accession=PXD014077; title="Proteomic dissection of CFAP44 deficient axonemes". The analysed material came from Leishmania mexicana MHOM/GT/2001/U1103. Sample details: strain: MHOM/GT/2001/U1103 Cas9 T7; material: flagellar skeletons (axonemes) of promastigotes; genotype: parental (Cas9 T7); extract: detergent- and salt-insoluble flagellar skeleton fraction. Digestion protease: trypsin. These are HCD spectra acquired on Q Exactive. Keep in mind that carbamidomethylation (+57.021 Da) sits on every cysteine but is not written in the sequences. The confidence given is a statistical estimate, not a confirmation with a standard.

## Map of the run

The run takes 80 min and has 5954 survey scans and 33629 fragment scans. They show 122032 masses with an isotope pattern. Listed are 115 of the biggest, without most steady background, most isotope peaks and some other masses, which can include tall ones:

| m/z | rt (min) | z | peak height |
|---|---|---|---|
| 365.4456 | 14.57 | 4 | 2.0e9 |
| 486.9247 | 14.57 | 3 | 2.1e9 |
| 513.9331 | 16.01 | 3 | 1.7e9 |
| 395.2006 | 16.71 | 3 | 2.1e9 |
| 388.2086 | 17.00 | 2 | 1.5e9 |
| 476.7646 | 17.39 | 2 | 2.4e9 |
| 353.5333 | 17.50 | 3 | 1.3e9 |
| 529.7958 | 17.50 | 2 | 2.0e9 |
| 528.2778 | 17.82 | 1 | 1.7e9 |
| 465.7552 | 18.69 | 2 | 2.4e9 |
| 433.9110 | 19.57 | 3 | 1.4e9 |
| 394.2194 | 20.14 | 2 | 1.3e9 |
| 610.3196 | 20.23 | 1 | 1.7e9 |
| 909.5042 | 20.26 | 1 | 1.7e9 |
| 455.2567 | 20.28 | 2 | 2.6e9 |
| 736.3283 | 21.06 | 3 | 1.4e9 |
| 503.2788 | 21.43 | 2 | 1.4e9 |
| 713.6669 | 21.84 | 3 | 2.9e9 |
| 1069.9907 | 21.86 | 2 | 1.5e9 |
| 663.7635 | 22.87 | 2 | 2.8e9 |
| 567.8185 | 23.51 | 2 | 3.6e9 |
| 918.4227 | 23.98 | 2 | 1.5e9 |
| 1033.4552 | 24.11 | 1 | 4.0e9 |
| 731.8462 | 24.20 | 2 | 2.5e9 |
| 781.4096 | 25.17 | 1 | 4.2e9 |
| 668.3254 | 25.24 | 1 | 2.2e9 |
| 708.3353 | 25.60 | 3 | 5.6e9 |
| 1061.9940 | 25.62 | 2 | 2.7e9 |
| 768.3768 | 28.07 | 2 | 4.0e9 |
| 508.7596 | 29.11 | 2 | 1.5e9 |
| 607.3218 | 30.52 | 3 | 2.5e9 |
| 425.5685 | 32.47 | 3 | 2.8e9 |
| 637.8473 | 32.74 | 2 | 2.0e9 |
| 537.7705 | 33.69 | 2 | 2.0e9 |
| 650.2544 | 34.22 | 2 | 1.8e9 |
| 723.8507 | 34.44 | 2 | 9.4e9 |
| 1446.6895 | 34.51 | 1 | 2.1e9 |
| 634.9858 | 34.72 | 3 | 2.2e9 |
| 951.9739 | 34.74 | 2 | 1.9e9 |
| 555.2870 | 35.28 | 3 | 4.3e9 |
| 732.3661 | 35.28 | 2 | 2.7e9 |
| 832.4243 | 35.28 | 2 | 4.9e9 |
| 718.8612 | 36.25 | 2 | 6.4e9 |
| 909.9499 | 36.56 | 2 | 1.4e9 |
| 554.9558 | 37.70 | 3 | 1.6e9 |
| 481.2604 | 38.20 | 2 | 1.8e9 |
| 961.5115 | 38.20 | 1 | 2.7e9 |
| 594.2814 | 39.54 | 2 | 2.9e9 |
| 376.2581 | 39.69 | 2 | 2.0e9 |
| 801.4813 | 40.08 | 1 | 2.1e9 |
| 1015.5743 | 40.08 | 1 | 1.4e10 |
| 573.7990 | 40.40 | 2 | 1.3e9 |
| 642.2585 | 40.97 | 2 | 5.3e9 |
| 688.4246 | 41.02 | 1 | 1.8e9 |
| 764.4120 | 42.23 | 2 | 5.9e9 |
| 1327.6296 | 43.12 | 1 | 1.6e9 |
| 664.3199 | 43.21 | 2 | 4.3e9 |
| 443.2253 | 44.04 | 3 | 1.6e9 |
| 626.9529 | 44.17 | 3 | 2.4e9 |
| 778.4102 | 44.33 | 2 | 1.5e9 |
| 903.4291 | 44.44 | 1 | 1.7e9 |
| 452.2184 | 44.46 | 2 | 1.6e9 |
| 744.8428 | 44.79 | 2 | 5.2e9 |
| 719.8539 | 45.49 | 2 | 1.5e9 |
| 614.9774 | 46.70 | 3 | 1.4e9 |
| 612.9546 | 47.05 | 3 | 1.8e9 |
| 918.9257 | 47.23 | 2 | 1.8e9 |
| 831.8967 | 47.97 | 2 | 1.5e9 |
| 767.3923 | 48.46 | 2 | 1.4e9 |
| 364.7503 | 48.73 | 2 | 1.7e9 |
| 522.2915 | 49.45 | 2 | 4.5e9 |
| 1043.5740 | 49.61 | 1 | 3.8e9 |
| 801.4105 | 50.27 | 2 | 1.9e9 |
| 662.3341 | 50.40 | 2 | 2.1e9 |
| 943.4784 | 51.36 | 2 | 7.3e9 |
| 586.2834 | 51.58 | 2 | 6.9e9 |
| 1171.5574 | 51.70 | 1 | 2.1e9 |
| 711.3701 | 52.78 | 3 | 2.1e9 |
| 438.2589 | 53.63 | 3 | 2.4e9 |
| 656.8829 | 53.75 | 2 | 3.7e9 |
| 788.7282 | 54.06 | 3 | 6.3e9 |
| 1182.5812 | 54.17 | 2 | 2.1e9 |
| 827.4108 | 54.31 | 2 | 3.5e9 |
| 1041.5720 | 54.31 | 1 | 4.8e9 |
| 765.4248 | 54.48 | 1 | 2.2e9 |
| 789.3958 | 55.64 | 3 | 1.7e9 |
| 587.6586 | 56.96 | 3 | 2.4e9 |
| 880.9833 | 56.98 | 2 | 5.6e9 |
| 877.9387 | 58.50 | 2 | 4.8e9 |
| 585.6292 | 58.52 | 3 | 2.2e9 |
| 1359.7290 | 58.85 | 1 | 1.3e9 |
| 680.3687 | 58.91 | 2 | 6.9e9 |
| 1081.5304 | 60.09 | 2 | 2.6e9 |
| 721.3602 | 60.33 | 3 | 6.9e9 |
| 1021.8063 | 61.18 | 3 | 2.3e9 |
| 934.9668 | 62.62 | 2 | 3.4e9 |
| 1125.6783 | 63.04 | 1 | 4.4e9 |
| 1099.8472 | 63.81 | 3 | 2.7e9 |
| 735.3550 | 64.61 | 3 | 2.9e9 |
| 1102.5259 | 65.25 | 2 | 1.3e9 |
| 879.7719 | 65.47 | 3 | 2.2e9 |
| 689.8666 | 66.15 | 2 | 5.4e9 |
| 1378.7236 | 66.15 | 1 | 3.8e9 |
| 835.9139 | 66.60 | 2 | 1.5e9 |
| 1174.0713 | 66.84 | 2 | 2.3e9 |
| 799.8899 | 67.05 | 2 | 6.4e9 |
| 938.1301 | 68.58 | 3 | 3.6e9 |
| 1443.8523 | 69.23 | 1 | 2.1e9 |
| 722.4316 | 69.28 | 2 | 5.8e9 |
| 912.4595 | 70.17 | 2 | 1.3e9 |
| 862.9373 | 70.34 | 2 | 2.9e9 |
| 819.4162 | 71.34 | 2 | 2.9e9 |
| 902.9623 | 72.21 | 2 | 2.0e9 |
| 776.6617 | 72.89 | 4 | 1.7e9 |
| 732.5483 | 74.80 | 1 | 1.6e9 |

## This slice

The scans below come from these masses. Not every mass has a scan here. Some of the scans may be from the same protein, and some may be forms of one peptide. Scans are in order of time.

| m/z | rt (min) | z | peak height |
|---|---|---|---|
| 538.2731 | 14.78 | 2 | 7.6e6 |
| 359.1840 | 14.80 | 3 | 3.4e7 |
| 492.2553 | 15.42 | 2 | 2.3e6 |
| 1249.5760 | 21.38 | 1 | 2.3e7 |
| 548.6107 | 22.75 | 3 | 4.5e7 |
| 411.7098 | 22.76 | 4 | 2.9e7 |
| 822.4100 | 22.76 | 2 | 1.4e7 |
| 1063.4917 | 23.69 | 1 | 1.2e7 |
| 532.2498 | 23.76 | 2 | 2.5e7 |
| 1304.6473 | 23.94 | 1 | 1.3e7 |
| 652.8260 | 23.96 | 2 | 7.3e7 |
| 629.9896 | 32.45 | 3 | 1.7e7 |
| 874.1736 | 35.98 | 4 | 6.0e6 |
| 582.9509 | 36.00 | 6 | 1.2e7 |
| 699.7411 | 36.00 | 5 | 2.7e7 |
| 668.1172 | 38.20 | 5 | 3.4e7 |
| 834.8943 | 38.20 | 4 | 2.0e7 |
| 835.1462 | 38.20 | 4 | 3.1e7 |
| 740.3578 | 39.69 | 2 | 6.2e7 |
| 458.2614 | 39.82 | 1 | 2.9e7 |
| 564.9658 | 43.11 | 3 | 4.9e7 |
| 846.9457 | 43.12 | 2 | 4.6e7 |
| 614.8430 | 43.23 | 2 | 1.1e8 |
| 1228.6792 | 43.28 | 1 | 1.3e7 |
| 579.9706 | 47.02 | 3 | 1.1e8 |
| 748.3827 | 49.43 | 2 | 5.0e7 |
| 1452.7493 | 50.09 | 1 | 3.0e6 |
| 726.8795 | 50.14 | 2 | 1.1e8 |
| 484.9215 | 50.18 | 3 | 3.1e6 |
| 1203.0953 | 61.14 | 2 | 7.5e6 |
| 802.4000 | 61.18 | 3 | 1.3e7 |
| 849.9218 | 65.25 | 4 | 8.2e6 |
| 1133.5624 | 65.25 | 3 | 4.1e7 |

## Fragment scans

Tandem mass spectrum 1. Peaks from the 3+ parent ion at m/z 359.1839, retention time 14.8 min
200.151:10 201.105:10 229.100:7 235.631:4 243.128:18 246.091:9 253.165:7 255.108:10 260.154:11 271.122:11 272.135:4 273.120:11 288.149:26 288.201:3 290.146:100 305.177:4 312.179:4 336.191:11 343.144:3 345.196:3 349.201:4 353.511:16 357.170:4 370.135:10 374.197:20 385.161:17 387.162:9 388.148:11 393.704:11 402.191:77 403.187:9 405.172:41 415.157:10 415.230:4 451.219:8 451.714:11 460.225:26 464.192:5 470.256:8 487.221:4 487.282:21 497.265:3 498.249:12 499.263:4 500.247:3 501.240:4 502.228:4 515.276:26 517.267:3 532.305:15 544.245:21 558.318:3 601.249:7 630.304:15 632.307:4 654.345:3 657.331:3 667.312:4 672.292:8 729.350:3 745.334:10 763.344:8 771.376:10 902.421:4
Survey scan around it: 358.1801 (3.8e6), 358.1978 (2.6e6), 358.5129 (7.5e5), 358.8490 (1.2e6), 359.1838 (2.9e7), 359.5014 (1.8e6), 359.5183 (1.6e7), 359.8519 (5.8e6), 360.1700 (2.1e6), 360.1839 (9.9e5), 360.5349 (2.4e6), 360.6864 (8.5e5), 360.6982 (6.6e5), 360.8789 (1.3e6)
Peak assignments: 290.15 y2+ | 405.17 y3+ | 460.23 y7++ | 288.15 b2+ | 402.19 b3+ | 515.28 b4+ | 336.19 b5++ | 393.70 b6++ | 451.22 b7++ | 272.14 y2-H2O+ | 273.12 y2-NH3+ | 387.16 y3-H2O+ | 388.15 y3-NH3+ | 544.25 y4-NH3+ | 657.33 y5-NH3+ | 771.38 y6-NH3+ | 902.42 y7-NH3+ | 451.71 y7-NH3++ | 271.12 b2-NH3+ | 385.16 b3-NH3+ | 497.27 b4-H2O+ | 498.25 b4-NH3+ | 654.35 b5-NH3+ | 260.15 a2+ | 374.20 a3+ | 487.28 a4+ | 353.51 precursor-NH3+++ | 246.09 int. MN | 499.26 int. NIRD | 500.25 int. IRDD
Candidate sequences:
#1 RMNIRDDR (fairly confident)
From: Uncharacterized protein (LMXM_32_0110, E9B3I8)

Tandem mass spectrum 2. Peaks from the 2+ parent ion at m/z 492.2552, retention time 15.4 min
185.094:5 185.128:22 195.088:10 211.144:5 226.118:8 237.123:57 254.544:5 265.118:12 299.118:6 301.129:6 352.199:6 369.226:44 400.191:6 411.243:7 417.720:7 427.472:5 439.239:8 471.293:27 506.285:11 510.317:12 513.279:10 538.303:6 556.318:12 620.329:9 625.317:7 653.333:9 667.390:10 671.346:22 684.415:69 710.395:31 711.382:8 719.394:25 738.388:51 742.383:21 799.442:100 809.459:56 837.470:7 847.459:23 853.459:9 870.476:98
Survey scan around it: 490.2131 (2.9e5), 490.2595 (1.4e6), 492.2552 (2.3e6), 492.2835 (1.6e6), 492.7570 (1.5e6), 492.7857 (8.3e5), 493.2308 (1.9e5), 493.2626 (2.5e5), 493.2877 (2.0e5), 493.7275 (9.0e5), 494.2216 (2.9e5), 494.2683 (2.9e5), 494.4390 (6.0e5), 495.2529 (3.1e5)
Peak assignments: 369.23 y3+ | 506.29 y4+ | 620.33 y5+ | 719.39 y6+ | 265.12 b2+ | 352.20 y3-NH3+ | 237.12 a2+
Candidate sequences:
#1 TYVNHPPR (confident)
From: Nucleoporin (LMXM_27_0380, E9AYU0)
Probably mixed in: LADGRPGAVK, 2+, precursor 492.28. Ions: 185.13 b2+ | 471.29 y5+ | 513.28 b5+ | 684.42 y7+ | 738.39 b8+ | 799.44 y8+ | 870.48 y9+

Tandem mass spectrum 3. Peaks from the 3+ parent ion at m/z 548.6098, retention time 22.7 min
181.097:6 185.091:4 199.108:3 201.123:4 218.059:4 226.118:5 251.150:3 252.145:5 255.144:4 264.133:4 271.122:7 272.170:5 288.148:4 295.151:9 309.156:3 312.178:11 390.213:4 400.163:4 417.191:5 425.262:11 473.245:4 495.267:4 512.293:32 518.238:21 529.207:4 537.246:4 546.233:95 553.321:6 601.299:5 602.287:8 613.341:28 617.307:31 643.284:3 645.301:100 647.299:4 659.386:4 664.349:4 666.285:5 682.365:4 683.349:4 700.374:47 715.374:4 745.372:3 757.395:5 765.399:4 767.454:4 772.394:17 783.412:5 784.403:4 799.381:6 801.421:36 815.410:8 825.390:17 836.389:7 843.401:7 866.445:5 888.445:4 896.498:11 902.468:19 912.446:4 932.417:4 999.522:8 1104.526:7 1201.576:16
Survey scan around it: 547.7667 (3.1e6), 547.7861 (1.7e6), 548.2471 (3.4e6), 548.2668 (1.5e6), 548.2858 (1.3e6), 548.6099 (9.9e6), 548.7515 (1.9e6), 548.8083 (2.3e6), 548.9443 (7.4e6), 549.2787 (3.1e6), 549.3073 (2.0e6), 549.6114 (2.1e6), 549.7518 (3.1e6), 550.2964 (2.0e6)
Peak assignments: 312.18 y2+ | 425.26 y3+ | 512.29 y4+ | 613.34 y5+ | 700.37 y6+ | 801.42 y7+ | 902.47 y8+ | 999.52 y9+ | 288.15 b2+ | 417.19 b3+ | 546.23 b4+ | 645.30 b5+ | 843.40 b7+ | 295.15 y2-NH3+ | 495.27 y4-NH3+ | 682.37 y6-H2O+ | 683.35 y6-NH3+ | 783.41 y7-H2O+ | 271.12 b2-NH3+ | 400.16 b3-NH3+ | 529.21 b4-NH3+ | 825.39 b7-H2O+ | 518.24 a4+ | 617.31 a5+ | 815.41 a7+ | 181.10 int. PT-H2O | 199.11 int. PT | 201.12 int. SL | 251.15 int. LH
Candidate sequences:
#1 MREEVPTTSTSLHR (confident)
From: Uncharacterized protein (LMXM_32_0110, E9B3I8)

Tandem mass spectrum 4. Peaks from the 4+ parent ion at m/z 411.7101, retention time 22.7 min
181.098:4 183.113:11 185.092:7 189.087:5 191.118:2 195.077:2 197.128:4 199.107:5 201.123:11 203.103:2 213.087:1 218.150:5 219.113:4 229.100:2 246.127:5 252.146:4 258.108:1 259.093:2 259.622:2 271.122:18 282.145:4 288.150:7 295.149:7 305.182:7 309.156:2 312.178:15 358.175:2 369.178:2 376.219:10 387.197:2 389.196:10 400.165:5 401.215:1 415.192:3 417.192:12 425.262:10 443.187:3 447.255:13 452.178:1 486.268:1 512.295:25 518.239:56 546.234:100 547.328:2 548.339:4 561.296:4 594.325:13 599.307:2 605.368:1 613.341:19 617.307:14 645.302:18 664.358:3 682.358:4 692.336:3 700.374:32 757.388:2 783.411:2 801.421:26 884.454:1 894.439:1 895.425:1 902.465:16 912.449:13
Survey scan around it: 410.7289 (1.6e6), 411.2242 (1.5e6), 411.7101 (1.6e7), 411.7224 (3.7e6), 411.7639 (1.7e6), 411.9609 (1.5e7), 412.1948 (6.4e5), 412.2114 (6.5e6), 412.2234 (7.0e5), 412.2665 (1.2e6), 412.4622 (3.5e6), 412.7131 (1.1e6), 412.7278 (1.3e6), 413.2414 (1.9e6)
The same neutral mass as scan 3, in a different charge state and at about the same time. Shared peaks include scan 3's b5+, y2+, y3+, y4+, y5+, y6+, y7+ and y8+.
Peak assignments: 312.18 y2+ | 425.26 y3+ | 512.30 y4+ | 613.34 y5+ | 700.37 y6+ | 801.42 y7+ | 401.22 y7++ | 902.47 y8+ | 288.15 b2+ | 417.19 b3+ | 546.23 b4+ | 645.30 b5+ | 295.15 y2-NH3+ | 682.36 y6-H2O+ | 783.41 y7-H2O+ | 884.45 y8-H2O+ | 271.12 b2-NH3+ | 400.17 b3-NH3+ | 389.20 a3+ | 518.24 a4+ | 617.31 a5+ | 181.10 int. PT-H2O | 183.11 int. SL-H2O | 185.09 int. TT-H2O | 189.09 int. TS | 197.13 int. VP | 199.11 int. PT | 201.12 int. SL | 203.10 int. TT | 259.09 int. EE | 415.19 int. REE
Candidate sequences:
#1 MREEVPTTSTSLHR (confident)
From: Uncharacterized protein (LMXM_32_0110, E9B3I8)

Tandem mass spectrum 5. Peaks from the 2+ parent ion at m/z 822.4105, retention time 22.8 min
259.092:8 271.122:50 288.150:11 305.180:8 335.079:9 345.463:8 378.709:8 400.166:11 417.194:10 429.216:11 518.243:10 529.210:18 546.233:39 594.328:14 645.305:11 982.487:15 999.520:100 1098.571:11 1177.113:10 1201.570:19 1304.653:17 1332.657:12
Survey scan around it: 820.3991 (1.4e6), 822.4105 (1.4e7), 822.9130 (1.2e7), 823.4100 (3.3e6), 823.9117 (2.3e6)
The same neutral mass as scan 3, at another charge and at about the same time. Recurring here: that scan's b2+, b3+, b4+, b5+ and y9+.
Peak assignments: 999.52 y9+ | 1098.57 y10+ | 288.15 b2+ | 417.19 b3+ | 546.23 b4+ | 645.31 b5+ | 1332.66 b12+ | 982.49 y9-NH3+ | 271.12 b2-NH3+ | 400.17 b3-NH3+ | 529.21 b4-NH3+ | 1201.57 b11-H2O+ | 518.24 a4+ | 1304.65 a12+ | 259.09 int. EE
Candidate sequences:
#1 MREEVPTTSTSLHR (fairly confident)
From: Uncharacterized protein (LMXM_32_0110, E9B3I8)

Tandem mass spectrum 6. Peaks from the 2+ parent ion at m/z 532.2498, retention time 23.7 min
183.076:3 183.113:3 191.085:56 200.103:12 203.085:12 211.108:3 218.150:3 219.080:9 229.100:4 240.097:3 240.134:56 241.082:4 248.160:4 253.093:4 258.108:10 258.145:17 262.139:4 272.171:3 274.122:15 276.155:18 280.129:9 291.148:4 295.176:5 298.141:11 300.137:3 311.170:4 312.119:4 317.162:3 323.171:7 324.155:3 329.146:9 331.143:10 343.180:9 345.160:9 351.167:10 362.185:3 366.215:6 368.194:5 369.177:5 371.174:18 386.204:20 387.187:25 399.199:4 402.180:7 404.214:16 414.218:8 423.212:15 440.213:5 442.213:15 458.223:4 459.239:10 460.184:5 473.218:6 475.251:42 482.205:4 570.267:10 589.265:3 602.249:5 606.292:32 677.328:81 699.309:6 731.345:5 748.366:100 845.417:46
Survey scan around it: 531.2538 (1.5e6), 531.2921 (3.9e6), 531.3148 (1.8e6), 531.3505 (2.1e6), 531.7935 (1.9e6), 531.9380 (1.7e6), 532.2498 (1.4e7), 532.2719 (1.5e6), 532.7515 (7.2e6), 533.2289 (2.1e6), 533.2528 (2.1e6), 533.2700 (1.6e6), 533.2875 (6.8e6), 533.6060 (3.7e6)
Peak assignments: 276.16 y2+ | 404.21 y3+ | 475.25 y4+ | 606.29 y5+ | 677.33 y6+ | 748.37 y7+ | 845.42 y8+ | 423.21 y8++ | 219.08 b2+ | 258.15 y2-H2O+ | 386.20 y3-H2O+ | 387.19 y3-NH3+ | 458.22 y4-NH3+ | 589.27 y5-NH3+ | 731.35 y7-NH3+ | 191.09 a2+ | 200.10 int. AQ | 203.09 int. AM | 229.10 int. MP | 240.10 int. QE-H2O | 240.13 int. PAA | 258.11 int. QE | 274.12 int. AAM | 300.14 int. MPA | 329.15 int. AQE | 331.14 int. MAQ | 345.16 int. AAMA | 371.17 int. MPAA | 402.18 int. AMAQ | 442.21 int. PAAMA | 460.18 int. MAQE | 570.27 int. PAAMAQ
Candidate sequences:
#1 SMPAAMAQEK (confident)
From: Uncharacterized protein (LMXM_32_0110, E9B3I8)

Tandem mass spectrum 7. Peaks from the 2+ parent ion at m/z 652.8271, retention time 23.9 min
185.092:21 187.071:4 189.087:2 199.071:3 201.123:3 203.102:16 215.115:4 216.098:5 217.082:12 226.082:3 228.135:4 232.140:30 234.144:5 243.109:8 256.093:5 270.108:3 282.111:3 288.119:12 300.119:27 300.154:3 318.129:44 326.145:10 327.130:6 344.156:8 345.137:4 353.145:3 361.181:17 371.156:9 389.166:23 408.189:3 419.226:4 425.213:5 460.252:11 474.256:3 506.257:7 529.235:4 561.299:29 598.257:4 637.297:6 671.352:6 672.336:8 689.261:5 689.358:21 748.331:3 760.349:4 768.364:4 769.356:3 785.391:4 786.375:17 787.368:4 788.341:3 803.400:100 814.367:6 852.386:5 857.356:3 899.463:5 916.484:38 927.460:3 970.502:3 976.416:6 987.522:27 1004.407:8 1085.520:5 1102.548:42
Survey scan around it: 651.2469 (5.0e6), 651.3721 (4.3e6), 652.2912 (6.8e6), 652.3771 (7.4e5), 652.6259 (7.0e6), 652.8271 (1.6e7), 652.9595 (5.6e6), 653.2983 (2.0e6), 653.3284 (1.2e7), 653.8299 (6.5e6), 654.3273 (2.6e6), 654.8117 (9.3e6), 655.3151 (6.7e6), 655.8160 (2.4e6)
Peak assignments: 232.14 y2+ | 361.18 y3+ | 460.25 y4+ | 561.30 y5+ | 689.36 y6+ | 803.40 y7+ | 916.48 y8+ | 987.52 y9+ | 1102.55 y10+ | 203.10 b2+ | 318.13 b3+ | 389.17 b4+ | 215.12 y2-NH3+ | 344.16 y3-NH3+ | 671.35 y6-H2O+ | 672.34 y6-NH3+ | 785.39 y7-H2O+ | 786.38 y7-NH3+ | 899.46 y8-NH3+ | 970.50 y9-NH3+ | 1085.52 y10-NH3+ | 185.09 b2-H2O+ | 300.12 b3-H2O+ | 371.16 b4-H2O+ | 187.07 int. DA | 189.09 int. TD-CO | 199.07 int. TD-H2O | 201.12 int. TV | 217.08 int. TD | 228.14 int. IN | 243.11 int. NQ | 270.11 int. TDA-H2O | 288.12 int. TDA | 300.15 int. DAI
Candidate sequences:
#1 TTDAINQTVEGR (confident)
From: Uncharacterized protein (LMXM_32_0110, E9B3I8)
Probably mixed in: ERENCVSEVSQMSGQSK, 3+, precursor 652.30. Ions: 234.14 y2+ | 419.23 y4+ | 506.26 y5+ | 529.24 b4+ | 637.30 y6+ | 852.39 y8+ | 1004.41 b8+

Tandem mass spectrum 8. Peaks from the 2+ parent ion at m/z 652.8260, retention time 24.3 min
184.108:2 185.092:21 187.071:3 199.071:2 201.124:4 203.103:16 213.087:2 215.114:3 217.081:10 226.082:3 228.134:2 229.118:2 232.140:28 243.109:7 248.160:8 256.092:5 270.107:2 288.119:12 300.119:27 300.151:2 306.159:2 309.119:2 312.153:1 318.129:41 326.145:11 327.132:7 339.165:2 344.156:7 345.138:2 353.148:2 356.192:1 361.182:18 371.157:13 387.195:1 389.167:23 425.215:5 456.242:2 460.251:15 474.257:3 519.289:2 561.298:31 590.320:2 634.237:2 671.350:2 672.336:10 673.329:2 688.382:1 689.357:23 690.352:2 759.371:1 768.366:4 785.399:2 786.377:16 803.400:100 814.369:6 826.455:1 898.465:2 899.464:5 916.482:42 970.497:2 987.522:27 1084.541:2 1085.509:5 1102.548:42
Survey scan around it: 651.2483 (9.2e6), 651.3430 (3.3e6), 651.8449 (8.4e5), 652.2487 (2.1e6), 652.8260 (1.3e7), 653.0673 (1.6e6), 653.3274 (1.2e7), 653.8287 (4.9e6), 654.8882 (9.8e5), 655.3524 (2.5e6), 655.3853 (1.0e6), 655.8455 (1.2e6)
Same precursor as scan 7 and at about the same time. The peaks in common include scan 7's y3+, y4+, y5+, y6+, y7+, y8+, y9+ and y10+.
Peak assignments: 232.14 y2+ | 361.18 y3+ | 460.25 y4+ | 561.30 y5+ | 689.36 y6+ | 803.40 y7+ | 916.48 y8+ | 987.52 y9+ | 1102.55 y10+ | 203.10 b2+ | 318.13 b3+ | 389.17 b4+ | 215.11 y2-NH3+ | 344.16 y3-NH3+ | 671.35 y6-H2O+ | 672.34 y6-NH3+ | 786.38 y7-NH3+ | 898.47 y8-H2O+ | 899.46 y8-NH3+ | 970.50 y9-NH3+ | 1084.54 y10-H2O+ | 185.09 b2-H2O+ | 300.12 b3-H2O+ | 371.16 b4-H2O+ | 187.07 int. DA | 199.07 int. TD-H2O | 201.12 int. TV | 217.08 int. TD | 228.13 int. IN | 229.12 int. VE | 243.11 int. NQ | 270.11 int. TDA-H2O | 288.12 int. TDA | 356.19 int. INQ
Candidate sequences:
#1 TTDAINQTVEGR (confident)
From: Uncharacterized protein (LMXM_32_0110, E9B3I8)

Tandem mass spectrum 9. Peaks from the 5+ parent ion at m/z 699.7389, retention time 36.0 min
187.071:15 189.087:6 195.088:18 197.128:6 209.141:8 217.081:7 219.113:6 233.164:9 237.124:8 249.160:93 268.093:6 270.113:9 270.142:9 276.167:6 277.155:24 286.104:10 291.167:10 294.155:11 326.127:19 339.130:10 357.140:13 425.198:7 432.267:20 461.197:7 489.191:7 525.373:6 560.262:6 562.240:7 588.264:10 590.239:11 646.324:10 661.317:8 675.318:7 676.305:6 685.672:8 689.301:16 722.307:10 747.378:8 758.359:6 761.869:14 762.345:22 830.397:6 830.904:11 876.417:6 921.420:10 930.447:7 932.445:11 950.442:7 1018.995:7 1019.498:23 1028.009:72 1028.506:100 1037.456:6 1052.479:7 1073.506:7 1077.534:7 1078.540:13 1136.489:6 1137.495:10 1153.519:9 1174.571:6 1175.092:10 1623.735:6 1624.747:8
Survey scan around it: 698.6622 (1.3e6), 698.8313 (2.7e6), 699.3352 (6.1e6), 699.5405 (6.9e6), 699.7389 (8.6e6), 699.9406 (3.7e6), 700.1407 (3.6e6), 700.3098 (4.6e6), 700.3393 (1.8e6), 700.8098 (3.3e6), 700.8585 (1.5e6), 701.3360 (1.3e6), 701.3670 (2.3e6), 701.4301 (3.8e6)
Peak assignments: 432.27 y3+ | 761.87 y13++ | 830.40 y14++ | 1028.01 y18++ | 685.67 y18+++ | 1077.53 y19++ | 1174.57 y21++ | 277.16 b2+ | 932.45 y8-NH3+ | 921.42 y16-NH3++ | 1019.00 y18-H2O++ | 1019.50 y18-NH3++ | 249.16 a2+ | 294.16 int. GHV | 326.13 int. MGH | 425.20 int. MGHV | 489.19 int. YMGH | 830.90 y14++ iso1 | 1028.51 y18++ iso1
Candidate sequences:
#1 YLADTSVTYMGHVPVAQHNVSCIHHGADTRR picked at isotope +2 (tentative)
From: Uncharacterized protein (LMXM_32_0110, E9B3I8), if the peptide is right

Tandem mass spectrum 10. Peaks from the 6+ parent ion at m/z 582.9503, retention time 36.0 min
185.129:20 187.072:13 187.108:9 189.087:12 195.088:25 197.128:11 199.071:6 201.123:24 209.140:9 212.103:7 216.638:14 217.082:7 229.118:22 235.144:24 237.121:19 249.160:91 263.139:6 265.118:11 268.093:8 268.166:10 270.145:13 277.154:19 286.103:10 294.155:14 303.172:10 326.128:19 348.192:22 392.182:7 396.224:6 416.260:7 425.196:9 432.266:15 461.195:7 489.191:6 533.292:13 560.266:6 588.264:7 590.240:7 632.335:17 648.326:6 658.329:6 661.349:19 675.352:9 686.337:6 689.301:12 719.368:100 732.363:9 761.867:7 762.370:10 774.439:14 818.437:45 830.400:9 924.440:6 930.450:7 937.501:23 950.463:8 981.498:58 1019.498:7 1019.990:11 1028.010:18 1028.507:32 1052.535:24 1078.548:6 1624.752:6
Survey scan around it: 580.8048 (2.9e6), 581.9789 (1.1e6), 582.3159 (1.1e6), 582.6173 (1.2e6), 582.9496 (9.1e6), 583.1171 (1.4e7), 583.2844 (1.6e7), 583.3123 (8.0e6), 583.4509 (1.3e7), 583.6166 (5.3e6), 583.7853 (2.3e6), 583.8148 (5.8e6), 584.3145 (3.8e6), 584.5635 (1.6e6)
Peak assignments: 432.27 y3+ | 216.64 y3++ | 675.35 y6+ | 761.87 y13++ | 830.40 y14++ | 1028.01 y18++ | 277.15 b2+ | 348.19 b3+ | 658.33 y6-NH3+ | 1019.50 y18-NH3++ | 732.36 b7-H2O+ | 249.16 a2+ | 268.17 int. PVA | 294.16 int. GHV | 326.13 int. MGH | 396.22 int. PVAQ | 425.20 int. MGHV | 489.19 int. YMGH | 762.37 y13++ iso1 | 1019.99 y18-NH3++ iso1 | 1028.51 y18++ iso1
Candidate sequences:
#1 YLADTSVTYMGHVPVAQHNVSCIHHGADTRR (tentative)
From: Uncharacterized protein (LMXM_32_0110, E9B3I8), if the peptide is right
Probably mixed in: IAYVSSELQR, 2+, precursor 583.31. Ions: 185.13 b2+ | 416.26 y3+ | 632.34 y5+ | 719.37 y6+ | 818.44 y7+ | 981.50 y8+ | 1052.54 y9+

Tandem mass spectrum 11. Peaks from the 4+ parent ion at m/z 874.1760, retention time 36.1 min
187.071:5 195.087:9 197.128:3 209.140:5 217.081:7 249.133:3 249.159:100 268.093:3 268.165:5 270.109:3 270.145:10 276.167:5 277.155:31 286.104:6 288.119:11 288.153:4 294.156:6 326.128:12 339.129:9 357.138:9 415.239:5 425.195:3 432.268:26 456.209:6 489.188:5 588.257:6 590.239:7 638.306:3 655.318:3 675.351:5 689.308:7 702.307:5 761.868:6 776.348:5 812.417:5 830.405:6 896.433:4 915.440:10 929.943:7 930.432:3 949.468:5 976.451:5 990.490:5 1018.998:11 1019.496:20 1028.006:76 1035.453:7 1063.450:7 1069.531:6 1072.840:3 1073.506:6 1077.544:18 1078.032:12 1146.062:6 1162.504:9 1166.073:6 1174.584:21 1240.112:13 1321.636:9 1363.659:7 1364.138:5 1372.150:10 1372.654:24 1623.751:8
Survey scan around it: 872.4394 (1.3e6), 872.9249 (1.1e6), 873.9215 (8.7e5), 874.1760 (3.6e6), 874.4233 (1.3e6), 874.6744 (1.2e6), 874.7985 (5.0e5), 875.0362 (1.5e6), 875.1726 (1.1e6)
Peak assignments: 432.27 y3+ | 675.35 y6+ | 812.42 y7+ | 949.47 y8+ | 655.32 y11++ | 761.87 y13++ | 830.41 y14++ | 929.94 y16++ | 1028.01 y18++ | 1077.54 y19++ | 1146.06 y20++ | 1174.58 y21++ | 1240.11 y22++ | 1321.64 y23++ | 1372.15 y24++ | 1072.84 y29+++ | 277.16 b2+ | 415.24 y3-NH3+ | 1019.00 y18-H2O++ | 1019.50 y18-NH3++ | 1166.07 y21-NH3++ | 1363.66 y24-NH3++ | 249.16 a2+ | 187.07 int. AD | 195.09 int. GH | 197.13 int. VP | 217.08 int. DT | 268.17 int. PVA | 270.11 int. ADT-H2O | 270.15 int. TSV-H2O | 288.12 int. ADT | 288.15 int. TSV | 294.16 int. GHV | 326.13 int. MGH | 425.20 int. MGHV | 489.19 int. YMGH | 1372.65 y24++ iso1
Candidate sequences:
#1 YLADTSVTYMGHVPVAQHNVSCIHHGADTRR picked at isotope +1 (confident)
From: Uncharacterized protein (LMXM_32_0110, E9B3I8)

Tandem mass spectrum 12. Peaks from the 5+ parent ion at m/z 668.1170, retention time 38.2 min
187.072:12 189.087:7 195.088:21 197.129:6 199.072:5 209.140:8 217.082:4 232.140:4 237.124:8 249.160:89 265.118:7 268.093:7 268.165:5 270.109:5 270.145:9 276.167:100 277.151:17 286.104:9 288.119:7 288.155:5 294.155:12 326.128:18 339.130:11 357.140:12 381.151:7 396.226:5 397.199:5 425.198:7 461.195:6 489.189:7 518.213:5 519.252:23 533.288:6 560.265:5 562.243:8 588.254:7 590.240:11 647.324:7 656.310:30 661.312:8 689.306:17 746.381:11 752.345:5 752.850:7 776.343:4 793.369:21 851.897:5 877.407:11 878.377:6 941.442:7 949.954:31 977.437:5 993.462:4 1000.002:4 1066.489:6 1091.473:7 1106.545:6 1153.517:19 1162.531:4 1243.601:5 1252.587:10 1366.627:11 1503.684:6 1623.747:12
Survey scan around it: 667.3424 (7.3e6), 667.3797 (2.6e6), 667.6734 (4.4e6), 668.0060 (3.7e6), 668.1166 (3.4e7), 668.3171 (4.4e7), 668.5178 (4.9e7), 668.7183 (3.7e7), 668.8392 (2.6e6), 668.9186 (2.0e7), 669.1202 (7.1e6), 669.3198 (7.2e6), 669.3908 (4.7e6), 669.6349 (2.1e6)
Peak assignments: 276.17 y2+ | 519.25 y5+ | 656.31 y6+ | 793.37 y7+ | 1066.49 y9+ | 1153.52 y10+ | 1252.59 y11+ | 1366.63 y12+ | 1503.68 y13+ | 752.35 y13++ | 851.90 y15++ | 949.95 y17++ | 776.34 y7-NH3+ | 941.44 y17-NH3++ | 249.16 a2+ | 187.07 int. AD | 189.09 int. TS | 195.09 int. GH | 197.13 int. VP | 199.07 int. DT-H2O | 217.08 int. DT | 237.12 int. TY-CO | 265.12 int. TY | 268.17 int. PVA | 270.11 int. ADT-H2O | 270.15 int. TSV-H2O | 288.12 int. ADT | 288.16 int. TSV | 294.16 int. GHV | 326.13 int. MGH | 381.15 int. HGAD | 396.23 int. PVAQ | 425.20 int. MGHV | 489.19 int. YMGH | 647.32 int. PVAQHN | 752.85 y13++ iso1
Candidate sequences:
#1 YLADTSVTYMGHVPVAQHNVSCIHHGADTR (fairly confident)
From: Uncharacterized protein (LMXM_32_0110, E9B3I8)

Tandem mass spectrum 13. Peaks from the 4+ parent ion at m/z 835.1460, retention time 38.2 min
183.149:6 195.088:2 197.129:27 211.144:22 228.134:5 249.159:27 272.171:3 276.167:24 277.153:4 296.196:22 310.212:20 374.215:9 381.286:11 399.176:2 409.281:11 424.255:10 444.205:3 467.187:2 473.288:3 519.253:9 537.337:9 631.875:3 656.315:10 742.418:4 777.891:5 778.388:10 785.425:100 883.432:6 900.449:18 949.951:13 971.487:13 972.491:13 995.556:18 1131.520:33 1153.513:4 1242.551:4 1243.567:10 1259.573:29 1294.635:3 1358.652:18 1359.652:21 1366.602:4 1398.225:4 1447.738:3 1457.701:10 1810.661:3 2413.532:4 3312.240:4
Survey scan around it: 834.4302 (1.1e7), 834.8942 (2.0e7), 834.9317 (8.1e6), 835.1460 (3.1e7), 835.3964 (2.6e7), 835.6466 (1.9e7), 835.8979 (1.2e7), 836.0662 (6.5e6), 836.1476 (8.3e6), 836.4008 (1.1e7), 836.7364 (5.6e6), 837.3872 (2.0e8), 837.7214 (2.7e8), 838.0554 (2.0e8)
Peak assignments: 276.17 y2+ | 519.25 y5+ | 656.32 y6+ | 1153.51 y10+ | 1366.60 y12+ | 949.95 y17++ | 1243.57 y22++ | 277.15 b2+ | 249.16 a2+
Candidate sequences:
#1 YLADTSVTYMGHVPVAQHNVSCIHHGADTR picked at isotope +1 (fairly confident)
From: Uncharacterized protein (LMXM_32_0110, E9B3I8)

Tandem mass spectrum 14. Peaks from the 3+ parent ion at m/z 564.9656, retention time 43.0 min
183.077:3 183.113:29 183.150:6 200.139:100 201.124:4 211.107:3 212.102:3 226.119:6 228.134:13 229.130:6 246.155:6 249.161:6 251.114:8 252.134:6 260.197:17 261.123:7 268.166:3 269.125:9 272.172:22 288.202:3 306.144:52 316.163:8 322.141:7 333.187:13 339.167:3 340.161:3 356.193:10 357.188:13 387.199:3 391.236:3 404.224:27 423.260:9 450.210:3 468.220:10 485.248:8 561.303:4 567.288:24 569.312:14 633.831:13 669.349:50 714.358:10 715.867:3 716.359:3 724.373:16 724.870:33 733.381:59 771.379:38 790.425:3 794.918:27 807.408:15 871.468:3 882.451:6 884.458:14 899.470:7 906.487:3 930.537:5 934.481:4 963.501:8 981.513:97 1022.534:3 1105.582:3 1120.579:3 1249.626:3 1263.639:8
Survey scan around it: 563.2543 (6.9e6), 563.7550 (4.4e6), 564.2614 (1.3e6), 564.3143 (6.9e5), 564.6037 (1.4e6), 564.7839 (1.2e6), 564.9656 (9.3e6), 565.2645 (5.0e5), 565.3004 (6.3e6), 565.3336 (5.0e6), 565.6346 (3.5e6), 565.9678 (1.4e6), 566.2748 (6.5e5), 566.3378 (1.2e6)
Peak assignments: 246.16 y2+ | 333.19 y3+ | 404.22 y4+ | 567.29 y5+ | 714.36 y6+ | 771.38 y7+ | 884.46 y8+ | 981.51 y9+ | 569.31 y10++ | 633.83 y11++ | 669.35 y12++ | 733.38 y13++ | 228.13 b2+ | 356.19 b3+ | 724.37 b13++ | 229.13 y2-NH3+ | 316.16 y3-NH3+ | 387.20 y4-NH3+ | 963.50 y9-H2O+ | 1120.58 y10-NH3+ | 1249.63 y11-NH3+ | 724.87 y13-NH3++ | 211.11 b2-NH3+ | 339.17 b3-NH3+ | 200.14 a2+ | 268.17 int. PLG | 322.14 int. YAS | 357.19 int. AER | 485.25 int. QAER
Candidate sequences:
#1 NLQAERPLGFYASAR (confident)
From: Uncharacterized protein (LMXM_32_0110, E9B3I8)

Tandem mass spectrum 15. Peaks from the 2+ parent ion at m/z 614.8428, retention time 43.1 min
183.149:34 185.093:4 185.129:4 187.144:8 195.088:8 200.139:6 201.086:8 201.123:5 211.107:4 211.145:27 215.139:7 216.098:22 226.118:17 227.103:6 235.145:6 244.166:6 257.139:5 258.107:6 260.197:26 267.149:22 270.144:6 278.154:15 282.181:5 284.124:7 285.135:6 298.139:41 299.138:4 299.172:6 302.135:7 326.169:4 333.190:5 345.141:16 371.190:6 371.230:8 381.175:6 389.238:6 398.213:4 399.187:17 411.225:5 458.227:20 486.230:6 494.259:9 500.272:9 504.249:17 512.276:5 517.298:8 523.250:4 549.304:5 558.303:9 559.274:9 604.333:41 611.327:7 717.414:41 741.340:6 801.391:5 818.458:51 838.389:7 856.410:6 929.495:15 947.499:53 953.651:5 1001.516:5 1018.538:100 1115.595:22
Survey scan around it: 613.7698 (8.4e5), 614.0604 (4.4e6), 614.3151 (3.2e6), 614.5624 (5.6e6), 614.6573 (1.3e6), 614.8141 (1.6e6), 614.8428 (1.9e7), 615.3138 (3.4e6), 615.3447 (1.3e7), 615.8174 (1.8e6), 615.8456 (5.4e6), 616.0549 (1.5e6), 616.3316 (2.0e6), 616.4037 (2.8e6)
Peak assignments: 260.20 y2+ | 389.24 y3+ | 517.30 y4+ | 604.33 y5+ | 717.41 y6+ | 818.46 y7+ | 947.50 y8+ | 1018.54 y9+ | 1115.60 y10+ | 558.30 y10++ | 211.15 b2+ | 282.18 b3+ | 411.23 b4+ | 512.28 b5+ | 371.23 y3-H2O+ | 500.27 y4-NH3+ | 929.50 y8-H2O+ | 1001.52 y9-NH3+ | 549.30 y10-H2O++ | 494.26 b5-H2O+ | 183.15 a2+ | 187.14 int. TL-CO | 201.09 int. AE | 201.12 int. LS | 215.14 int. TL | 216.10 int. SQ | 258.11 int. QE | 284.12 int. AET-H2O | 298.14 int. PAE | 302.14 int. AET | 345.14 int. SQE | 371.19 int. QEL | 399.19 int. PAET | 458.23 int. LSQE
Candidate sequences:
#1 LPAETLSQELK (confident)
From: Uncharacterized protein (LMXM_32_0110, E9B3I8)

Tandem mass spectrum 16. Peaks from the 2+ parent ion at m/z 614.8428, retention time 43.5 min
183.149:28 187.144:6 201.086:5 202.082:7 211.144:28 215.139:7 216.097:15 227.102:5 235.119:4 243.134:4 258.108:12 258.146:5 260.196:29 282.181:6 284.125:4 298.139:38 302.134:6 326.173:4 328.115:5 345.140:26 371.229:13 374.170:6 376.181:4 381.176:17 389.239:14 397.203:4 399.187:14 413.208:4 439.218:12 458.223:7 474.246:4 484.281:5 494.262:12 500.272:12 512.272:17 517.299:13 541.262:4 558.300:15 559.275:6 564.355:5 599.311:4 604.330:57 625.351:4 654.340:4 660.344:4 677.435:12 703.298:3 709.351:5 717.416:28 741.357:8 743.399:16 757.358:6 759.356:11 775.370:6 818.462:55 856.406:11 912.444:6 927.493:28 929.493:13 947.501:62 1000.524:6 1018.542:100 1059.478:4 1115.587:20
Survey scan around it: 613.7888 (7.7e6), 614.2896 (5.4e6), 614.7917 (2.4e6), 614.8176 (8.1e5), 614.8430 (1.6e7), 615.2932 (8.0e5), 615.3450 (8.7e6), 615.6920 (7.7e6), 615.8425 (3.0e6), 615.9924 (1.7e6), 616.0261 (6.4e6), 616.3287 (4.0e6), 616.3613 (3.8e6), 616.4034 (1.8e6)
The same precursor as scan 15 and at about the same time. Recurring here: scan 15's y4+, y5+, y6+, y7+, y8+, y9+, y10+ and y10++.
Peak assignments: 260.20 y2+ | 389.24 y3+ | 517.30 y4+ | 604.33 y5+ | 717.42 y6+ | 818.46 y7+ | 947.50 y8+ | 1018.54 y9+ | 1115.59 y10+ | 558.30 y10++ | 211.14 b2+ | 282.18 b3+ | 512.27 b5+ | 625.35 b6+ | 371.23 y3-H2O+ | 500.27 y4-NH3+ | 929.49 y8-H2O+ | 1000.52 y9-H2O+ | 494.26 b5-H2O+ | 183.15 a2+ | 187.14 int. TL-CO | 201.09 int. AE | 215.14 int. TL | 216.10 int. SQ | 243.13 int. EL | 258.11 int. QE | 284.13 int. AET-H2O | 298.14 int. PAE | 302.13 int. AET | 345.14 int. SQE | 399.19 int. PAET | 458.22 int. LSQE
Candidate sequences:
#1 LPAETLSQELK (confident)
From: Uncharacterized protein (LMXM_32_0110, E9B3I8)

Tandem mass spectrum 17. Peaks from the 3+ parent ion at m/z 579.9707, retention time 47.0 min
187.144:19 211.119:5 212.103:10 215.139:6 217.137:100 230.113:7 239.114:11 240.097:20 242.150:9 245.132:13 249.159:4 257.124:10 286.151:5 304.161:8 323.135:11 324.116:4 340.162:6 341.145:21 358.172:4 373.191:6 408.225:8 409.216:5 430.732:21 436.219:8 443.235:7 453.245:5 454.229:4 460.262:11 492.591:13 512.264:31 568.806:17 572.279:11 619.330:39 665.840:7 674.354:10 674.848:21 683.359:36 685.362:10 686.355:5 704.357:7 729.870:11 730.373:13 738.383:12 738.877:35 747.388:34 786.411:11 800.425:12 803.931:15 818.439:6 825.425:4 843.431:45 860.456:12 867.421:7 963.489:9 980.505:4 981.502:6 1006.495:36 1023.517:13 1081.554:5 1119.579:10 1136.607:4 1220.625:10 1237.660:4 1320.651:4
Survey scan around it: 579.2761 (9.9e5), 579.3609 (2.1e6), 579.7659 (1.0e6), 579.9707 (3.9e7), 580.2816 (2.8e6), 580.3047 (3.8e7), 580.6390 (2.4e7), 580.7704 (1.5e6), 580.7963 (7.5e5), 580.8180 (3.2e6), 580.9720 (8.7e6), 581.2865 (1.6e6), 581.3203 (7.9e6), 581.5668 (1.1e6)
Peak assignments: 304.16 y2+ | 460.26 y3+ | 860.46 y7+ | 430.73 y7++ | 1023.52 y8+ | 512.26 y8++ | 1136.61 y9+ | 568.81 y9++ | 1237.66 y10+ | 619.33 y10++ | 683.36 y11++ | 747.39 y12++ | 803.93 y13++ | 245.13 b2+ | 373.19 b3+ | 286.15 y2-H2O+ | 443.24 y3-NH3+ | 572.28 y4-NH3+ | 685.36 y5-NH3+ | 786.41 y6-NH3+ | 843.43 y7-NH3+ | 1006.50 y8-NH3+ | 1119.58 y9-NH3+ | 1220.63 y10-NH3+ | 674.35 y11-H2O++ | 674.85 y11-NH3++ | 738.38 y12-H2O++ | 738.88 y12-NH3++ | 217.14 a2+ | 187.14 int. TL-CO | 212.10 int. QT-H2O | 215.14 int. TL | 230.11 int. QT | 242.15 int. LQ | 257.12 int. QQ | 340.16 int. QQT-H2O | 358.17 int. QQT
Candidate sequences:
#1 MLQQTLYGTLERER (confident)
From: Uncharacterized protein (LMXM_32_0110, E9B3I8)

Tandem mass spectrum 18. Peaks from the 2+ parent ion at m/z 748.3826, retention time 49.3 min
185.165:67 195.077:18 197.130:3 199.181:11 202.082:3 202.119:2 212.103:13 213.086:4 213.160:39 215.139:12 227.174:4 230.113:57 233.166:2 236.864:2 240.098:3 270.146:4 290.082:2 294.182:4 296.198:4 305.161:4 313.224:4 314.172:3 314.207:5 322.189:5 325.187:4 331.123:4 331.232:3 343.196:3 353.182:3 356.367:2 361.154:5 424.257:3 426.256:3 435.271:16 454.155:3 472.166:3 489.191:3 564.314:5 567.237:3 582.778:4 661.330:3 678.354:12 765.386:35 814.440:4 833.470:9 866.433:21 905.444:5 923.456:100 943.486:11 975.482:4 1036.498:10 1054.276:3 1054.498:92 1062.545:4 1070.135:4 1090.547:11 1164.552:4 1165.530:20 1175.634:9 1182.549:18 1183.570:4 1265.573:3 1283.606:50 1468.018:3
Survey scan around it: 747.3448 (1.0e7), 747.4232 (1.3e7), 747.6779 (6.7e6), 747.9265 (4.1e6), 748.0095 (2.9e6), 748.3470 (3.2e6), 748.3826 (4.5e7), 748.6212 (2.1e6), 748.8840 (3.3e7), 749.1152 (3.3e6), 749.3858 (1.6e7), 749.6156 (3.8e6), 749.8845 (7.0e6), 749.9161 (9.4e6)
Peak assignments: 322.19 y2+ | 435.27 y3+ | 564.31 y4+ | 678.35 y5+ | 765.39 y6+ | 866.43 y7+ | 923.46 y8+ | 1054.50 y9+ | 1182.55 y10+ | 1283.61 y11+ | 213.16 b2+ | 314.21 b3+ | 305.16 y2-NH3+ | 661.33 y5-NH3+ | 905.44 y8-H2O+ | 1036.50 y9-H2O+ | 1164.55 y10-H2O+ | 1165.53 y10-NH3+ | 582.78 y10-H2O++ | 296.20 b3-H2O+ | 424.26 b4-H2O+ | 185.17 a2+ | 197.13 int. IT-H2O | 202.08 int. SN | 202.12 int. TQ-CO | 212.10 int. TQ-H2O | 215.14 int. IT | 230.11 int. TQ | 325.19 int. ITQ-H2O | 331.12 int. SNE | 343.20 int. ITQ | 361.15 int. TQM
Candidate sequences:
#1 VITQMGTSNELFR (confident)
From: Uncharacterized protein (LMXM_32_0110, E9B3I8)

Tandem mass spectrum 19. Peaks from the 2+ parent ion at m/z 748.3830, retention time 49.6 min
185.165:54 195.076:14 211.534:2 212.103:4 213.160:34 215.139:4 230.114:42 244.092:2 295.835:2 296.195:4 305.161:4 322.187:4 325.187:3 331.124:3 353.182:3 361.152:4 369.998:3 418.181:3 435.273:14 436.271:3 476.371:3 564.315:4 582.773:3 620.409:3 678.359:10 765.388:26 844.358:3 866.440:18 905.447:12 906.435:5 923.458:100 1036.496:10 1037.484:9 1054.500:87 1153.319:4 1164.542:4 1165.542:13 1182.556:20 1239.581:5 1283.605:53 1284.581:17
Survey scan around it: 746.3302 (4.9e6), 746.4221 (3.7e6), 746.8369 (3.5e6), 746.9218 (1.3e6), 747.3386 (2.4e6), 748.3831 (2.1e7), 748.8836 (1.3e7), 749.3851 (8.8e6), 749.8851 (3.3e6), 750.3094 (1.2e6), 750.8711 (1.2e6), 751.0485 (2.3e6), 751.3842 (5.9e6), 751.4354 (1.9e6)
The same precursor as scan 18 and at about the same time. The peaks in common include scan 18's y4+, y5+, y6+, y7+, y8+, y9+, y10+ and y11+.
Peak assignments: 322.19 y2+ | 435.27 y3+ | 564.32 y4+ | 678.36 y5+ | 765.39 y6+ | 866.44 y7+ | 923.46 y8+ | 1054.50 y9+ | 1182.56 y10+ | 1283.61 y11+ | 213.16 b2+ | 305.16 y2-NH3+ | 905.45 y8-H2O+ | 906.44 y8-NH3+ | 1036.50 y9-H2O+ | 1164.54 y10-H2O+ | 582.77 y10-H2O++ | 296.20 b3-H2O+ | 185.17 a2+ | 212.10 int. TQ-H2O | 215.14 int. IT | 230.11 int. TQ | 244.09 int. NE | 331.12 int. SNE | 361.15 int. TQM
Candidate sequences:
#1 VITQMGTSNELFR (confident)
From: Uncharacterized protein (LMXM_32_0110, E9B3I8)

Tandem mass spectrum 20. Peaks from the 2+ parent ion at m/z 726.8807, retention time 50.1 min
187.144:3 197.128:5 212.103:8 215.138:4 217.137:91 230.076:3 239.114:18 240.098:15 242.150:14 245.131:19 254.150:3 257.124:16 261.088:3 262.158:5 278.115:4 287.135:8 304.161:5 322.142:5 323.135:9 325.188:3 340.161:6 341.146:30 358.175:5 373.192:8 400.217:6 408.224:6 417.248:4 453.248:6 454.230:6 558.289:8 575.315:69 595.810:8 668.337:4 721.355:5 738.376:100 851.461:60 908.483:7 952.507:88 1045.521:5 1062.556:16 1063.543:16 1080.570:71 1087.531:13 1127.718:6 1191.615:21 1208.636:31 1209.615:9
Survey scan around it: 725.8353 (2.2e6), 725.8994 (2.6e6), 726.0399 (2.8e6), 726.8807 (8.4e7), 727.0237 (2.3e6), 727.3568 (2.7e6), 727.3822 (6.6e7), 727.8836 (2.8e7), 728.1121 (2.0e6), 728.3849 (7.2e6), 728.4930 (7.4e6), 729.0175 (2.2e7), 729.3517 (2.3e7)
Against scan 17, this peptide measures about 285.14 Da lighter. Shared peaks include that scan's b2+, b3+ and y2+. Moved by the same mass: that scan's y7+ to 575.32 (y5+ here), y8+ to 738.38 (y6+ here), y9+ to 851.46 (y7+ here), y10+ to 952.51 (y8+ here).
Peak assignments: 304.16 y2+ | 417.25 y3+ | 575.32 y5+ | 738.38 y6+ | 851.46 y7+ | 952.51 y8+ | 1080.57 y9+ | 1208.64 y10+ | 245.13 b2+ | 373.19 b3+ | 287.14 y2-NH3+ | 400.22 y3-NH3+ | 558.29 y5-NH3+ | 721.36 y6-NH3+ | 1062.56 y9-H2O+ | 1063.54 y9-NH3+ | 1191.62 y10-NH3+ | 595.81 y10-H2O++ | 217.14 a2+ | 187.14 int. TL-CO | 197.13 int. TL-H2O | 215.14 int. TL | 242.15 int. LQ | 257.12 int. QQ | 322.14 int. YGT | 340.16 int. QQT-H2O | 358.18 int. QQT
Candidate sequences:
#1 MLQQTLYGTLER (confident)
From: Uncharacterized protein (LMXM_32_0110, E9B3I8)

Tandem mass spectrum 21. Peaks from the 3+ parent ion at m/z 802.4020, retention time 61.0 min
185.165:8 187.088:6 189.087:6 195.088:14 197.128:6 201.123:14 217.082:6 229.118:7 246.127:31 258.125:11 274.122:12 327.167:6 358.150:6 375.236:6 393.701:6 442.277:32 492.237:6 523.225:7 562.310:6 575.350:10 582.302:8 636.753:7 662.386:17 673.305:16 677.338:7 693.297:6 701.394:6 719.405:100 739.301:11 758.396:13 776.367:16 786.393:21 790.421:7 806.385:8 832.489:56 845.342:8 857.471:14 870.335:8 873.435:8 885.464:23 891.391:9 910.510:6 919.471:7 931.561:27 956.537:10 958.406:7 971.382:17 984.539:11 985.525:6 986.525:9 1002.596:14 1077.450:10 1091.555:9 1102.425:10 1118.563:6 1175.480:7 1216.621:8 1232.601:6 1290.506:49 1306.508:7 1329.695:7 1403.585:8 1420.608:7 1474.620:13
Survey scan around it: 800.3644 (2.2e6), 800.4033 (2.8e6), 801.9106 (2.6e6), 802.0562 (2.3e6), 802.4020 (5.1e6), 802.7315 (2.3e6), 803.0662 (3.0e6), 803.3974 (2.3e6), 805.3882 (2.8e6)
Peak assignments: 375.24 y3+ | 575.35 y5+ | 662.39 y6+ | 719.41 y7+ | 832.49 y8+ | 931.56 y9+ | 1002.60 y10+ | 189.09 b2+ | 1175.48 b12+ | 1290.51 b13+ | 1403.59 b14+ | 1474.62 b15+ | 701.39 y7-H2O+ | 636.75 b13-H2O++ | 693.30 b14-H2O++
Candidate sequences:
#1 STMTMSEHGGGVDIAVIGSSLVTR (fairly confident)
From: Uncharacterized protein (LMXM_32_0110, E9B3I8)

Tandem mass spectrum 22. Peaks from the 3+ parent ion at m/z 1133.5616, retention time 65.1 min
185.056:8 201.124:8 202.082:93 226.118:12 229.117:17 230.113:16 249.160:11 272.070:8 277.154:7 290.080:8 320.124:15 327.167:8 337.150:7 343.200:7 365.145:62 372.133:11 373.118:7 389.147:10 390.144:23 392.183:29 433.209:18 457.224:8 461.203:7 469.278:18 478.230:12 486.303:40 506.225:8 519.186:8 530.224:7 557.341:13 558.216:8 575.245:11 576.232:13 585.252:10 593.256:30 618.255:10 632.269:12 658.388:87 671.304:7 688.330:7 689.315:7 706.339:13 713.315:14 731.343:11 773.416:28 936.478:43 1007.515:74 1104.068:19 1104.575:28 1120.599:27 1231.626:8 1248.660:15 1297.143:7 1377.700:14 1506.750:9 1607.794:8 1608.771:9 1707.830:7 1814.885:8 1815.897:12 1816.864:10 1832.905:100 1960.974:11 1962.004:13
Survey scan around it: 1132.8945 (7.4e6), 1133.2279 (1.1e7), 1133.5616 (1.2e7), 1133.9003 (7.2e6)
Peak assignments: 486.30 y4+ | 557.34 y5+ | 658.39 y6+ | 773.42 y7+ | 936.48 y8+ | 1007.52 y9+ | 1120.60 y10+ | 1248.66 y11+ | 1377.70 y12+ | 1506.75 y13+ | 1607.79 y14+ | 1832.91 y16+ | 202.08 b2+ | 365.15 b3+ | 478.23 b4+ | 593.26 b5+ | 706.34 b6+ | 469.28 y4-NH3+ | 1231.63 y11-NH3+ | 1814.89 y16-H2O+ | 185.06 b2-NH3+ | 461.20 b4-NH3+ | 575.25 b5-H2O+ | 576.23 b5-NH3+ | 688.33 b6-H2O+ | 689.32 b6-NH3+ | 337.15 a3+ | 201.12 int. LD-CO | 226.12 int. PQ | 229.12 int. LD | 230.11 int. TQ | 249.16 int. YL-CO | 272.07 int. EC-H2O | 277.15 int. YL | 290.08 int. EC | 327.17 int. PQT | 343.20 int. TQL | 372.13 int. CTQ-H2O | 389.15 int. VEC | 390.14 int. CTQ | 392.18 int. YLD | 506.23 int. NYLD | 519.19 int. ECTQ | 585.25 int. PQTEE | 713.32 int. PQTEEQ | 1815.90 y16-H2O+ iso1
Candidate sequences:
#1 SNYLDIVECTQLKPQTEEQIAYDTAPLTR picked at isotope +2 (fairly confident)
#2 SNYLDIVECTQ[+0.9840]LKPQTEEQIAYDTAPLTR picked at isotope +1 (doubtful)
The extra dalton could be deamidation or an isotope peak.
From: Uncharacterized protein (LMXM_32_0110, E9B3I8)

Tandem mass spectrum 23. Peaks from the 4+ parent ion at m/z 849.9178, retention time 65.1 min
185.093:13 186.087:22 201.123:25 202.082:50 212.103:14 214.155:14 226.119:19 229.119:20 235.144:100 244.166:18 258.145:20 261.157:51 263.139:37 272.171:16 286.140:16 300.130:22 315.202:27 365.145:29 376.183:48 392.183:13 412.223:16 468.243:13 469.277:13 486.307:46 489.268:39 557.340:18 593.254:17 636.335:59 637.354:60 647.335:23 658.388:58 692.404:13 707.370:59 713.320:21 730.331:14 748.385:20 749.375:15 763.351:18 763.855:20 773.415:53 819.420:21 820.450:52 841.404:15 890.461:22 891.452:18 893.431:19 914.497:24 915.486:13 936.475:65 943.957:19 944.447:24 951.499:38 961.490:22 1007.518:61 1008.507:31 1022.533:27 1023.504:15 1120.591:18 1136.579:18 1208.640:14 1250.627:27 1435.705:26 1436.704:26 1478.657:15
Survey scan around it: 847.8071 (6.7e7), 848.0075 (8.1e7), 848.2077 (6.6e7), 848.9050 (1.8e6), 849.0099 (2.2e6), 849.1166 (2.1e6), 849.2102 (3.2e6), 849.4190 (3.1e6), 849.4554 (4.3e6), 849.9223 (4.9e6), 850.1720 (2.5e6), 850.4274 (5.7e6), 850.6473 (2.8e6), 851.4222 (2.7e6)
Peak assignments: 486.31 y4+ | 557.34 y5+ | 658.39 y6+ | 773.42 y7+ | 936.48 y8+ | 1007.52 y9+ | 1120.59 y10+ | 202.08 b2+ | 365.15 b3+ | 593.25 b5+ | 469.28 y4-NH3+ | 235.14 y4-NH3++ | 392.18 int. YLD
Candidate sequences:
#1 SNYLDIVECTQLKPQTEEQIAYDTAPLTR (fairly confident)
From: Uncharacterized protein (LMXM_32_0110, E9B3I8)

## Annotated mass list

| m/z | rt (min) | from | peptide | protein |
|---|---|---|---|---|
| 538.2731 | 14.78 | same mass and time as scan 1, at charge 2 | RMNIRDDR | Uncharacterized protein (E9B3I8) |
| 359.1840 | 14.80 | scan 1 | RMNIRDDR | Uncharacterized protein (E9B3I8) |
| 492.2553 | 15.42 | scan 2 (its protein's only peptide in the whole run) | TYVNHPPR | Nucleoporin (E9AYU0) (rests on one peptide) |
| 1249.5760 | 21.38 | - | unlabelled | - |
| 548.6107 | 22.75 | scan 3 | MREEVPTTSTSLHR | Uncharacterized protein (E9B3I8) |
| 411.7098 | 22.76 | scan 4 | MREEVPTTSTSLHR | Uncharacterized protein (E9B3I8) |
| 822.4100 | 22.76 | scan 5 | MREEVPTTSTSLHR | Uncharacterized protein (E9B3I8) |
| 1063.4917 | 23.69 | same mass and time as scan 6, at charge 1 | SMPAAMAQEK | Uncharacterized protein (E9B3I8) |
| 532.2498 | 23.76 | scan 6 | SMPAAMAQEK | Uncharacterized protein (E9B3I8) |
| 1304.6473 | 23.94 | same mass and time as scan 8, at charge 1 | TTDAINQTVEGR | Uncharacterized protein (E9B3I8) |
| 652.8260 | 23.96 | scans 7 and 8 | TTDAINQTVEGR | Uncharacterized protein (E9B3I8) |
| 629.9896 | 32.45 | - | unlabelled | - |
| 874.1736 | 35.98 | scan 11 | YLADTSVTYMGHVPVAQHNVSCIHHGADTRR picked at isotope +1 | Uncharacterized protein (E9B3I8) |
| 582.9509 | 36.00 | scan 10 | YLADTSVTYMGHVPVAQHNVSCIHHGADTRR (uncertain) | Uncharacterized protein (E9B3I8), if the peptide is right |
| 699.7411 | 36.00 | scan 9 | YLADTSVTYMGHVPVAQHNVSCIHHGADTRR picked at isotope +2 (uncertain) | Uncharacterized protein (E9B3I8), if the peptide is right |
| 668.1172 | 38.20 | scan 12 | YLADTSVTYMGHVPVAQHNVSCIHHGADTR | Uncharacterized protein (E9B3I8) |
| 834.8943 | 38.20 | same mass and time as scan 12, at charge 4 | YLADTSVTYMGHVPVAQHNVSCIHHGADTR | Uncharacterized protein (E9B3I8) |
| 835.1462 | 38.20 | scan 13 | YLADTSVTYMGHVPVAQHNVSCIHHGADTR picked at isotope +1 | Uncharacterized protein (E9B3I8) |
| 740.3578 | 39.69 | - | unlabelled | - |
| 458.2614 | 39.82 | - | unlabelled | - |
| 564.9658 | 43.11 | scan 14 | NLQAERPLGFYASAR | Uncharacterized protein (E9B3I8) |
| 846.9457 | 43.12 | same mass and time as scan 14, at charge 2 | NLQAERPLGFYASAR | Uncharacterized protein (E9B3I8) |
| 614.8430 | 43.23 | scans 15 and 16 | LPAETLSQELK | Uncharacterized protein (E9B3I8) |
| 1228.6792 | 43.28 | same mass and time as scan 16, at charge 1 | LPAETLSQELK | Uncharacterized protein (E9B3I8) |
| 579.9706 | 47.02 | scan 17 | MLQQTLYGTLERER | Uncharacterized protein (E9B3I8) |
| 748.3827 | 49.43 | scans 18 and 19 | VITQMGTSNELFR | Uncharacterized protein (E9B3I8) |
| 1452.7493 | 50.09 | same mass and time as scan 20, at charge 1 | MLQQTLYGTLER | Uncharacterized protein (E9B3I8) |
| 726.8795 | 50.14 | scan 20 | MLQQTLYGTLER | Uncharacterized protein (E9B3I8) |
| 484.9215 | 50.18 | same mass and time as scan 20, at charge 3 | MLQQTLYGTLER | Uncharacterized protein (E9B3I8) |
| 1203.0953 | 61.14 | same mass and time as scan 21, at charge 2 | STMTMSEHGGGVDIAVIGSSLVTR | Uncharacterized protein (E9B3I8) |
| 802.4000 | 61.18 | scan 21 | STMTMSEHGGGVDIAVIGSSLVTR | Uncharacterized protein (E9B3I8) |
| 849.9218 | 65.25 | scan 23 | SNYLDIVECTQLKPQTEEQIAYDTAPLTR | Uncharacterized protein (E9B3I8) |
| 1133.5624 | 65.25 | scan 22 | SNYLDIVECTQLKPQTEEQIAYDTAPLTR picked at isotope +2 | Uncharacterized protein (E9B3I8) |

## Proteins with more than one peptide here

- Scans 1, 3, 4, 5, 6, 7, 8, 11, 12, 13, 14, 15, 16, 17, 18, 19, 20, 21, 22 and 23: 13 peptides of Uncharacterized protein (LMXM_32_0110, E9B3I8). These scans cover residues 23-36, 102-116, 163-172, 177-216, 221-233, 238-268, 273-296 and 313-346 of its 352 residues. Scans 9 and 10 may belong here too.